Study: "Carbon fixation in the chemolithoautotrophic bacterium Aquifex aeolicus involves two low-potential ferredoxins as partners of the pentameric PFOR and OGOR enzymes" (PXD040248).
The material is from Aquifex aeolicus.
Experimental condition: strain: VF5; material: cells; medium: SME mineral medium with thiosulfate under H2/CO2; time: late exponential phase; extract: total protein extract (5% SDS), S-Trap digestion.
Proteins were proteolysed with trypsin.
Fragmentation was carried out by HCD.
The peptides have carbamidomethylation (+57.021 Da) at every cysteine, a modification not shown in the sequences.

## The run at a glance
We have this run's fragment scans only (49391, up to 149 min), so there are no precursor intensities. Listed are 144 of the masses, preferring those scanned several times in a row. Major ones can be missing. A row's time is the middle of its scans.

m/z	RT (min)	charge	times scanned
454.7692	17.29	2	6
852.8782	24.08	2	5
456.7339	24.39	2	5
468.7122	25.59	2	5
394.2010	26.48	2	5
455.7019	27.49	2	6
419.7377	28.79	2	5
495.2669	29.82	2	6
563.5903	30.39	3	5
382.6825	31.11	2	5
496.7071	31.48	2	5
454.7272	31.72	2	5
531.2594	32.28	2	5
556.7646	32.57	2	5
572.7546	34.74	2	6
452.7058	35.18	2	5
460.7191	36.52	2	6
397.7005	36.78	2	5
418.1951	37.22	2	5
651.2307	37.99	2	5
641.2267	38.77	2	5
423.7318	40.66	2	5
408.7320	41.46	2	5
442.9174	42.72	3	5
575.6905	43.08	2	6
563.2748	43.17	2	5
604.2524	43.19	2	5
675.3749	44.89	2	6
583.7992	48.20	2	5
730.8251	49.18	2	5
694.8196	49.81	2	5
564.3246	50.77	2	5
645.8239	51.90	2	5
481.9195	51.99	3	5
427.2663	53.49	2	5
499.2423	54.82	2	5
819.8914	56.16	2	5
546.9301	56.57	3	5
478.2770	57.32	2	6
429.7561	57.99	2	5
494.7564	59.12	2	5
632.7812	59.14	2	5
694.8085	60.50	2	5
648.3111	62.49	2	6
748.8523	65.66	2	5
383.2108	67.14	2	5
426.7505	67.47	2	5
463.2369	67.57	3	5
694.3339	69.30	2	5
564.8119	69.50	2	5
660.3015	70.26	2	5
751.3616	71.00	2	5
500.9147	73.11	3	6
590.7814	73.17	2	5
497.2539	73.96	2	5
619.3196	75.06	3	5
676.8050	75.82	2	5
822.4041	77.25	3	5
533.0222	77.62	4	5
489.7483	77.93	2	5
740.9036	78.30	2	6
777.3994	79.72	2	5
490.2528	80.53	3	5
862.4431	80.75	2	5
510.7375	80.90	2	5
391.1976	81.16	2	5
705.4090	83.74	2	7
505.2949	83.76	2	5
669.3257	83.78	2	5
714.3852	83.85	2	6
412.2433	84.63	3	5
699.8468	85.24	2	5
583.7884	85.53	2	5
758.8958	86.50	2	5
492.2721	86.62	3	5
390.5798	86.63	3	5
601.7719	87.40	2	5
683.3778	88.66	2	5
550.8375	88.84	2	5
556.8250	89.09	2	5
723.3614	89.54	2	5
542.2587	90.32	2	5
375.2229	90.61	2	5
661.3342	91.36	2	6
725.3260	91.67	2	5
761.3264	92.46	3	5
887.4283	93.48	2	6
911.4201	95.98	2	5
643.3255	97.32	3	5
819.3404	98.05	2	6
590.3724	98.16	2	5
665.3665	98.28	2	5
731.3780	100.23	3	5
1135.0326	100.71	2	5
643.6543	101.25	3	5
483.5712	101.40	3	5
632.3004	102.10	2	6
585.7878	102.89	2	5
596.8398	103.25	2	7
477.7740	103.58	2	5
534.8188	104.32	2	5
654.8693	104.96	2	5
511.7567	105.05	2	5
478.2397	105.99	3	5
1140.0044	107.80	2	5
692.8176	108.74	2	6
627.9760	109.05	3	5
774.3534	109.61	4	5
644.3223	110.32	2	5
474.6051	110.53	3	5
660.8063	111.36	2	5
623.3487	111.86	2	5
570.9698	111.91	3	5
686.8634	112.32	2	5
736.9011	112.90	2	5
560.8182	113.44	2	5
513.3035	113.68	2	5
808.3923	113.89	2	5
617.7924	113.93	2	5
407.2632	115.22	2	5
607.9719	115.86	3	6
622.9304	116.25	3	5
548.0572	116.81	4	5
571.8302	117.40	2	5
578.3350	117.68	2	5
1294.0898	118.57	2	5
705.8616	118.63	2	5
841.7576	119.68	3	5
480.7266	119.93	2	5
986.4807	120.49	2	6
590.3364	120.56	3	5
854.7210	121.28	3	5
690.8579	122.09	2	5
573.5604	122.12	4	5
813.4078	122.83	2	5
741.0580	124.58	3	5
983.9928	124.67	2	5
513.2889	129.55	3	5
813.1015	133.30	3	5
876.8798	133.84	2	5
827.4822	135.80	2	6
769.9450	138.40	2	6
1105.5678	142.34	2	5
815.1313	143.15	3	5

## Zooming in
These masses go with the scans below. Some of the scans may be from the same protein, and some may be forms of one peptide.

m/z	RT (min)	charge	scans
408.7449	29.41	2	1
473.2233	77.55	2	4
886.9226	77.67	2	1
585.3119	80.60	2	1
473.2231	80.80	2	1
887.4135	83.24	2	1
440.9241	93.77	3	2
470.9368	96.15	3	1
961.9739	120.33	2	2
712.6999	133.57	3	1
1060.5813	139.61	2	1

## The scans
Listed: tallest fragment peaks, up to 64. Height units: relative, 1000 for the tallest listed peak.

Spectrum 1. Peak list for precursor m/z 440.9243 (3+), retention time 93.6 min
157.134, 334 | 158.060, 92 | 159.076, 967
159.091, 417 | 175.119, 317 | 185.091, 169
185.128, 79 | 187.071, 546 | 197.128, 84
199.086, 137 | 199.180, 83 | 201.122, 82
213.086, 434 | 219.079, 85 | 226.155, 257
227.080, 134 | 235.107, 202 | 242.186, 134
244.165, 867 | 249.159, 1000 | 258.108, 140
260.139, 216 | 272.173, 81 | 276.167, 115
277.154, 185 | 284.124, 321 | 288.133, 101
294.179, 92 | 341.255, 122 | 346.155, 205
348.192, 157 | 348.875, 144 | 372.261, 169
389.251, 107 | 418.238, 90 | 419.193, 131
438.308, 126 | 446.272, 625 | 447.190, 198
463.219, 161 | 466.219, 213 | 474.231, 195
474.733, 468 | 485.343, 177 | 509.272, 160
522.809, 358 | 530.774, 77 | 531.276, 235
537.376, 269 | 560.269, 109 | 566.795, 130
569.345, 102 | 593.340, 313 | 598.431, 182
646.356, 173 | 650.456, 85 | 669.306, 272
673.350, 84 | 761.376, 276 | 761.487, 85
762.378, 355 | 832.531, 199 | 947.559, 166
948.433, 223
Rank 1: LYPDAYLLKPK - almost certain
Protein: A-adding tRNA nucleotidyltransferase (aq_411, O66728)
Interpreted peaks: 226.155 (y2-H2O) | 244.165 (y2) | 249.159 (a2) | 277.154 (b2) | 284.124 (PDA internal) | 348.192 (AYL internal) | 348.875 (y9+++) | 372.261 (y3) | 447.190 (YPDA internal) | 463.219 (DAYL internal) | 485.343 (y4) | 522.809 (y9++) | 560.269 (b5) | 598.431 (y5) | 761.487 (y6) | 832.531 (y7) | 947.559 (y8)
Further peaks fit a co-eluting peptide: DAALWDEVKDR (3+, m/z 439.89): 175.119 (y1) | 187.071 (b2) | 258.108 (b3) | 418.238 (y3) | 646.356 (y5) | 761.376 (y6)

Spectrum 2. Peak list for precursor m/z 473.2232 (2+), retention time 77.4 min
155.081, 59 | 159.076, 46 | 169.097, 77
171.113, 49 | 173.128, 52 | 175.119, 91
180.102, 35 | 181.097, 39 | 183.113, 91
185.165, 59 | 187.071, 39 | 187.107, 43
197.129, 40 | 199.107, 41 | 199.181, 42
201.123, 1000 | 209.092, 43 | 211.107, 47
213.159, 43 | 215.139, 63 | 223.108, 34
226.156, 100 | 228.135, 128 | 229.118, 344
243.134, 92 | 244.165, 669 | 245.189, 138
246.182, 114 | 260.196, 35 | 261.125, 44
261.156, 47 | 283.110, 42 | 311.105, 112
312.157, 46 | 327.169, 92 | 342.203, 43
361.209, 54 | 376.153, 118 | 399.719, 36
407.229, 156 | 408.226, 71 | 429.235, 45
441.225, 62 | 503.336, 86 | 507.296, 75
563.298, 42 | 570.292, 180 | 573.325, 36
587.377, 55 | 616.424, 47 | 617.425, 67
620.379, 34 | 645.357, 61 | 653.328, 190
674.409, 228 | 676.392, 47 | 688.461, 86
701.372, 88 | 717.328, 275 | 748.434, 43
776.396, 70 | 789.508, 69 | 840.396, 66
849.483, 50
Rank 1: DLM(ox)YYPK - almost certain
Protein: Small ribosomal subunit protein uS14 (rpsZ, P0A4B1)
Interpreted peaks: 201.123 (a2) | 211.107 (b2-H2O) | 226.156 (y2-H2O) | 229.118 (b2) | 244.165 (y2) | 261.125 (LM(ox) internal) | 283.110 (M(ox)Y-CO internal) | 311.105 (M(ox)Y internal) | 312.157 (b3-CH4SO) | 376.153 (b3) | 407.229 (y3) | 441.225 (p-CH4SO++) | 570.292 (y4) | 653.328 (y5-CH4SO) | 717.328 (y5)

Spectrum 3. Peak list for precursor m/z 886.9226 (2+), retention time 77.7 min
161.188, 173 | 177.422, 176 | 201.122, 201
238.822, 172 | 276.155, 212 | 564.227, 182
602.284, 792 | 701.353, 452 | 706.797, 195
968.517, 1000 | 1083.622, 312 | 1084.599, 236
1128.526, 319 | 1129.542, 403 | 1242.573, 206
Rank 1: ISNGGTNCPAVVYYEK with an M+1 precursor - highly likely
Protein: Uncharacterized protein aq_1439 (aq_1439, O67428)
Interpreted peaks: 201.122 (b2) | 276.155 (y2) | 602.284 (y4) | 701.353 (y5) | 968.517 (y8) | 1128.526 (y9) | 1242.573 (y10)

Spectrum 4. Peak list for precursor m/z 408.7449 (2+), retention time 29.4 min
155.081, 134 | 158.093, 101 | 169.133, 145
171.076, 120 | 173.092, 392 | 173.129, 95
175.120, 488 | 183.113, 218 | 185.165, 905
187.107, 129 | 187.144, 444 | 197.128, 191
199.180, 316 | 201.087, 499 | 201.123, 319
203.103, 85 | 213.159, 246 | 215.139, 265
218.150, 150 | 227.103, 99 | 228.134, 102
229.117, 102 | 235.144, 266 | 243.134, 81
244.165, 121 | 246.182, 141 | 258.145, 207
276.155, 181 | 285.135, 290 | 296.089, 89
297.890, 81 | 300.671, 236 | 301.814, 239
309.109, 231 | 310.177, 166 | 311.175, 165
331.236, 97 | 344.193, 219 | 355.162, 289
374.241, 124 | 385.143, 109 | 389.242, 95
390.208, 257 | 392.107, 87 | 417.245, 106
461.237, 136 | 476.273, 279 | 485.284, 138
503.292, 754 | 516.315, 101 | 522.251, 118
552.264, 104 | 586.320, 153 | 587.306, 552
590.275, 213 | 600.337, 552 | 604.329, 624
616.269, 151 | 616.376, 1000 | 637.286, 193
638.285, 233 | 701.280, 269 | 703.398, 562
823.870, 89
Rank 1: IVQSIEK - highly likely
Protein: A-adding tRNA nucleotidyltransferase (aq_411, O66728)
Interpreted peaks: 185.165 (a2) | 213.159 (b2) | 258.145 (y2-H2O) | 276.155 (y2) | 389.242 (y3) | 476.273 (y4) | 586.320 (y5-H2O) | 587.306 (y5-NH3) | 604.329 (y5) | 703.398 (y6)

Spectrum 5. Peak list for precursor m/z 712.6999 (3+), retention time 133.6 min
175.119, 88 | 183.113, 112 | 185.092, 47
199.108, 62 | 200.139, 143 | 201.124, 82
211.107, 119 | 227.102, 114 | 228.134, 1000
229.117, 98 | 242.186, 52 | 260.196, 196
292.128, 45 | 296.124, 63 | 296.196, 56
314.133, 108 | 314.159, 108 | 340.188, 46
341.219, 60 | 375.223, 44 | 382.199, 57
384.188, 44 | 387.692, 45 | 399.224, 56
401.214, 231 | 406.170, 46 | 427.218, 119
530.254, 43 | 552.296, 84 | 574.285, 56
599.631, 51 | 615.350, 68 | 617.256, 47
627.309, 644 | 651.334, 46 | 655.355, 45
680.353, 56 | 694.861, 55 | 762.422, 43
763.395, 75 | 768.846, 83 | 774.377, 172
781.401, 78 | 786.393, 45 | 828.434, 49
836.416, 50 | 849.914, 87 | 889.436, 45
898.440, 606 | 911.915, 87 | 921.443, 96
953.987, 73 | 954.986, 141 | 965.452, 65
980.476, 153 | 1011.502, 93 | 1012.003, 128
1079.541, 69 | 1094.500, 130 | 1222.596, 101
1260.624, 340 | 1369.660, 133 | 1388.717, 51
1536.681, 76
Rank 1: INIPSEIFKEENAFEDIK - almost certain
Protein: Uncharacterized protein aq_1439 (aq_1439, O67428)
Interpreted peaks: 185.092 (PS internal) | 200.139 (a2) | 201.124 (DI-CO internal) | 211.107 (b2-NH3) | 228.134 (b2) | 229.117 (DI internal) | 242.186 (y2-H2O) | 260.196 (y2) | 296.124 (PSE-H2O internal) | 314.133 (PSE internal) | 341.219 (b3) | 375.223 (y3) | 427.218 (IPSE internal) | 574.285 (PSEIF internal) | 651.334 (y5) | 836.416 (y7) | 849.914 (y14++) | 889.436 (y15-H2O++) | 898.440 (y15++) | 954.986 (y16++) | 965.452 (y8) | 1012.003 (y17++) | 1094.500 (y9) | 1222.596 (y10) | 1369.660 (y11)
Further peaks fit a co-eluting peptide: HIMGIQTLEPEDECLVGHMFYVAR (4+, m/z 712.09): 175.119 (y1) | 552.296 (b5) | 655.355 (y5) | 680.353 (b6) | 781.401 (b7) | 786.393 (y6) | 980.476 (y8) | 1079.541 (y9)

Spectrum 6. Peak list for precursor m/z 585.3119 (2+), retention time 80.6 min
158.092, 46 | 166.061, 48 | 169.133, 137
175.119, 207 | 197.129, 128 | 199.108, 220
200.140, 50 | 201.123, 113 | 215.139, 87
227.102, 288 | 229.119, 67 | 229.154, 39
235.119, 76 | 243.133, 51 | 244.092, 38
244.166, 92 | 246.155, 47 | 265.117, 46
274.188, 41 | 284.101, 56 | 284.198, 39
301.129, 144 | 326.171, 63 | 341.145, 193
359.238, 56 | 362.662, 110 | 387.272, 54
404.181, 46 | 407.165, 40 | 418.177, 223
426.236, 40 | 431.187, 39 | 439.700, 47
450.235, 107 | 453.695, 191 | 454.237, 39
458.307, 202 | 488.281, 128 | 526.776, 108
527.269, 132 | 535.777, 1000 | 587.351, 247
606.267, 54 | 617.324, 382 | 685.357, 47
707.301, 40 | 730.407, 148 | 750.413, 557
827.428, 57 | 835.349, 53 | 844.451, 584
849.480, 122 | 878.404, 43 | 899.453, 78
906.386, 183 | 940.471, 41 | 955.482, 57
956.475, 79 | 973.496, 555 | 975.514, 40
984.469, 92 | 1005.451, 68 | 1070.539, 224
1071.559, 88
Rank 1: VPENIEEIAR - almost certain
Protein: A-adding tRNA nucleotidyltransferase (aq_411, O66728)
Interpreted peaks: 158.092 (y1-NH3) | 169.133 (a2) | 175.119 (y1) | 197.129 (b2) | 199.108 (PE-CO internal) | 215.139 (IE-CO internal) | 227.102 (PE internal) | 243.133 (IE internal) | 244.092 (EN internal) | 246.155 (y2) | 326.171 (b3) | 341.145 (PEN internal) | 359.238 (y3) | 488.281 (y4) | 526.776 (y9-H2O++) | 527.269 (y9-NH3++) | 535.777 (y9++) | 617.324 (y5) | 730.407 (y6) | 827.428 (y7-NH3) | 844.451 (y7) | 955.482 (y8-H2O) | 956.475 (y8-NH3) | 973.496 (y8) | 1070.539 (y9)
Further peaks fit a co-eluting peptide: YHPHGDQAVYEALVR (3+, m/z 585.63): 274.188 (y2) | 301.129 (b2) | 387.272 (y3) | 458.307 (y4) | 587.351 (y5) | 750.413 (y6) | 835.349 (b7) | 849.480 (y7) | 906.386 (b8) | 1005.451 (b9)

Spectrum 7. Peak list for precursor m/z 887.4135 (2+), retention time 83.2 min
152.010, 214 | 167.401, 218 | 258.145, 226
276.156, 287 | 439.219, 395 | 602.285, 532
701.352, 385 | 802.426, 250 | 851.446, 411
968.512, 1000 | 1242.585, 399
Rank 1: ISN(deam)GGTNCPAVVYYEK with an M+1 precursor - highly likely
Protein: Uncharacterized protein aq_1439 (aq_1439, O67428)
Interpreted peaks: 258.145 (y2-H2O) | 276.156 (y2) | 439.219 (y3) | 602.285 (y4) | 701.352 (y5) | 968.512 (y8) | 1242.585 (y10)

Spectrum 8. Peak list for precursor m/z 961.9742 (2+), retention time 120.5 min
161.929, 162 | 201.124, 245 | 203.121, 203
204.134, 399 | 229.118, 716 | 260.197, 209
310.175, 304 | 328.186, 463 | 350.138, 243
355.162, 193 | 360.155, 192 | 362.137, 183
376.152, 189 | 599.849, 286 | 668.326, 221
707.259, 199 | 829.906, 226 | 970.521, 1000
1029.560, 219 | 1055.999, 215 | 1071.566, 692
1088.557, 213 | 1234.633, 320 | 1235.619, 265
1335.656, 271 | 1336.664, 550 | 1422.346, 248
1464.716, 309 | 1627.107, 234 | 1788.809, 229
Rank 1: EVVMETYTPEQIEAVGK - almost certain
Protein: A-adding tRNA nucleotidyltransferase (aq_411, O66728)
Interpreted peaks: 201.124 (a2) | 204.134 (y2) | 229.118 (b2) | 310.175 (b3-H2O) | 328.186 (b3) | 355.162 (PEQ internal) | 362.137 (MET internal) | 668.326 (PEQIEA internal) | 970.521 (y9) | 1071.566 (y10) | 1234.633 (y11) | 1464.716 (y13)

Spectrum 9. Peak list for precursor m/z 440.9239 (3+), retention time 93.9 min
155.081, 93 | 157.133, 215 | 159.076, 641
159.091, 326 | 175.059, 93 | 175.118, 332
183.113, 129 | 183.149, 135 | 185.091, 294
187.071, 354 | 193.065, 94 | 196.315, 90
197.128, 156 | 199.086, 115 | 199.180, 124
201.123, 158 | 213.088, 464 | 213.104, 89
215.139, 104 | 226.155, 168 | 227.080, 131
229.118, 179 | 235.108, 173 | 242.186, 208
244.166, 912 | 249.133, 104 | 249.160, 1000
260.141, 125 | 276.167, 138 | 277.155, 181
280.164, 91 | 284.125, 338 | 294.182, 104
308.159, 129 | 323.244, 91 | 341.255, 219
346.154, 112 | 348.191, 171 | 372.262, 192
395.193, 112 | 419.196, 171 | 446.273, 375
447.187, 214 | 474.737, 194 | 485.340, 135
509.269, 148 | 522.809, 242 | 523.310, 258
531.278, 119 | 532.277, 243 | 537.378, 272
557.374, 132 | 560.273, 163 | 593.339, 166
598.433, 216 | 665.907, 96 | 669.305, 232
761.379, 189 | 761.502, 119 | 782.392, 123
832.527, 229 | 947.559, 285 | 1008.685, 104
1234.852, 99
The same precursor as scan 1 and at about the same time. Recurring here: that scan's y2, y3, y4, y5, y6, y7, y8 and y9++.
Rank 1: LYPDAYLLKPK - almost certain
Protein: A-adding tRNA nucleotidyltransferase (aq_411, O66728)
Interpreted peaks: 226.155 (y2-H2O) | 244.166 (y2) | 249.160 (a2) | 277.155 (b2) | 284.125 (PDA internal) | 348.191 (AYL internal) | 372.262 (y3) | 447.187 (YPDA internal) | 485.340 (y4) | 522.809 (y9++) | 523.310 (y9++ 13C) | 532.277 (a5) | 560.273 (b5) | 598.433 (y5) | 761.502 (y6) | 832.527 (y7) | 947.559 (y8)

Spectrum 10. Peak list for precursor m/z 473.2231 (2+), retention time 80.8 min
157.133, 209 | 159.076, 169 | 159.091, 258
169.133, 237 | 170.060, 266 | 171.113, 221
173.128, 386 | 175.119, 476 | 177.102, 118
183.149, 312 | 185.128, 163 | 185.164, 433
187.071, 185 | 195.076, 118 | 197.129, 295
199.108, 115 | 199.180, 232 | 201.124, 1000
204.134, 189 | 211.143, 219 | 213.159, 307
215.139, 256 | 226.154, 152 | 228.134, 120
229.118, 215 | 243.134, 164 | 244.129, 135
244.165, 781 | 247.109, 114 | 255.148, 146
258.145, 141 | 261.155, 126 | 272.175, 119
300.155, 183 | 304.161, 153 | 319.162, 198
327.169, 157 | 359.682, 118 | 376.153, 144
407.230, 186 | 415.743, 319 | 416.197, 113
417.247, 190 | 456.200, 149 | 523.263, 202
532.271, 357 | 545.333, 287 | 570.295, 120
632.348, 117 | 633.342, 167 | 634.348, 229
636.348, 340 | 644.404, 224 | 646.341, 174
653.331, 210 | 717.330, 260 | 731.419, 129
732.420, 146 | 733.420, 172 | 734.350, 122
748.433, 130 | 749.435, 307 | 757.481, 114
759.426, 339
Same precursor as scan 2, but 3 min later. Shared peaks include that scan's b2, b3, y2, y3, y4 and y5.
Rank 1: DLM(ox)YYPK - almost certain
Protein: Small ribosomal subunit protein uS14 (rpsZ, P0A4B1)
Interpreted peaks: 201.124 (a2) | 226.154 (y2-H2O) | 229.118 (b2) | 244.165 (y2) | 376.153 (b3) | 407.230 (y3) | 570.295 (y4) | 653.331 (y5-CH4SO) | 717.330 (y5)

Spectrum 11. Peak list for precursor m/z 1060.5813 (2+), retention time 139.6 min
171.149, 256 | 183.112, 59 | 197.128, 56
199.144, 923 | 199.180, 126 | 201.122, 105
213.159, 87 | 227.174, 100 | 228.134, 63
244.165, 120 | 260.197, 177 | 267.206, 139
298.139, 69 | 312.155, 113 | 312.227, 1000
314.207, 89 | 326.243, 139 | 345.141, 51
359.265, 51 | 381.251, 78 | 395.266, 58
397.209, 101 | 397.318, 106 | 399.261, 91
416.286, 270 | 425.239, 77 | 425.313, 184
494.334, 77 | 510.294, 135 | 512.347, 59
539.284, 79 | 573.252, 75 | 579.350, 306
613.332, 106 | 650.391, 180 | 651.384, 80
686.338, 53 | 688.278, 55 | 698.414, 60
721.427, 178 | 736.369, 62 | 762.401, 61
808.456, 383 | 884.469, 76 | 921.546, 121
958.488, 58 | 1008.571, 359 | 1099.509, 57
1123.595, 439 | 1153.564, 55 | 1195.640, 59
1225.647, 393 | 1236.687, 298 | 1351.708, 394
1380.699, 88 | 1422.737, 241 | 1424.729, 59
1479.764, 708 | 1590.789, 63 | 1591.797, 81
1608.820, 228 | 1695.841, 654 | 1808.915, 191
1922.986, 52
Rank 1: VVILSEGADLDSLSAAYGVLK - almost certain
Protein: A-adding tRNA nucleotidyltransferase (aq_411, O66728)
Interpreted peaks: 171.149 (a2) | 183.112 (LS-H2O internal) | 199.144 (b2) | 199.180 (IL-CO internal) | 201.122 (LS internal) | 213.159 (VI internal) | 227.174 (IL internal) | 260.197 (y2) | 312.227 (b3) | 314.207 (ILS internal) | 326.243 (VIL internal) | 345.141 (SEGA internal) | 359.265 (y3) | 397.318 (a4) | 399.261 (y4-NH3) | 416.286 (y4) | 425.313 (b4) | 494.334 (b5-H2O) | 512.347 (b5) | 579.350 (y5) | 650.391 (y6) | 698.414 (b7) | 721.427 (y7) | 808.456 (y8) | 884.469 (b9) | 921.546 (y9) | 1008.571 (y10) | 1123.595 (y11) | 1236.687 (y12) | 1351.708 (y13) | 1422.737 (y14) | 1479.764 (y15) | 1590.789 (y16-H2O) | 1591.797 (y16-NH3) | 1608.820 (y16) | 1695.841 (y17) | 1808.915 (y18)

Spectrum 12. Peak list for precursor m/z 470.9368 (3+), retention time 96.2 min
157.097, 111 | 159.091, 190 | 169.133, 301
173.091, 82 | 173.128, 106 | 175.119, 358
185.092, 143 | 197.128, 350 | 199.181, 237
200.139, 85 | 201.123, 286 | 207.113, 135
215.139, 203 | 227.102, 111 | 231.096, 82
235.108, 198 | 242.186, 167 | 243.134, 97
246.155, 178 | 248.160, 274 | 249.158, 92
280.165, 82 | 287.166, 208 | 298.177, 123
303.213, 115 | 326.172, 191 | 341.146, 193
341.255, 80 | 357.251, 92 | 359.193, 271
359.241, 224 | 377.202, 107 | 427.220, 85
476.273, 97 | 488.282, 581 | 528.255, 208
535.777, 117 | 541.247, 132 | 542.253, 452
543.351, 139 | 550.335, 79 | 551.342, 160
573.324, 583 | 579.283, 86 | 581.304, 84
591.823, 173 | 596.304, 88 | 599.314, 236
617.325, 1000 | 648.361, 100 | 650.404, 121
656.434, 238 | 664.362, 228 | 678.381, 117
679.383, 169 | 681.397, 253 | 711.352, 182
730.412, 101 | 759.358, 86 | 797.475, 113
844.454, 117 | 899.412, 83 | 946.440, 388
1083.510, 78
Relative to scan 6, the neutral mass is about 241.18 Da heavier. Shared peaks include scan 6's y1, y2, y3, y4, y5, y6, y7 and y9++.
Rank 1: IKVPENIEEIAR - almost certain
Protein: A-adding tRNA nucleotidyltransferase (aq_411, O66728)
Interpreted peaks: 175.119 (y1) | 242.186 (b2) | 246.155 (y2) | 326.172 (VPE internal) | 341.146 (PEN internal) | 341.255 (b3) | 359.241 (y3) | 488.282 (y4) | 535.777 (y9++) | 599.314 (y5-H2O) | 617.325 (y5) | 664.362 (b6-NH3) | 681.397 (b6) | 730.412 (y6) | 844.454 (y7)

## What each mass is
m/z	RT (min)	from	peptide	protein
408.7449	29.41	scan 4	IVQSIEK	aq_411
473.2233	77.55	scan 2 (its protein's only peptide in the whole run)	DLM(ox)YYPK	rpsZ (rests on one peptide)
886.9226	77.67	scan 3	ISNGGTNCPAVVYYEK with an M+1 precursor	aq_1439
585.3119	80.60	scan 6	VPENIEEIAR	aq_411
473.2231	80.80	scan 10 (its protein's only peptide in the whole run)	DLM(ox)YYPK	rpsZ (rests on one peptide)
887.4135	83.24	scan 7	ISN(deam)GGTNCPAVVYYEK with an M+1 precursor	aq_1439
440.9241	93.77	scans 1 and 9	LYPDAYLLKPK	aq_411
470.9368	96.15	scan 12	IKVPENIEEIAR	aq_411
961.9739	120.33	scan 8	EVVMETYTPEQIEAVGK	aq_411
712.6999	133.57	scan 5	INIPSEIFKEENAFEDIK	aq_1439
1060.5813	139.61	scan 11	VVILSEGADLDSLSAAYGVLK	aq_411

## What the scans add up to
- Scans 1, 4, 6, 8, 9, 11 and 12: 6 peptides of A-adding tRNA nucleotidyltransferase (aq_411, O66728). These scans cover residues 6-37, 172-195 and 430-441 of its 824 residues.
- Scans 3, 5 and 7: 2 peptides of Uncharacterized protein aq_1439 (aq_1439, O67428). These scans cover residues 137-152 and 173-190 of its 617 residues.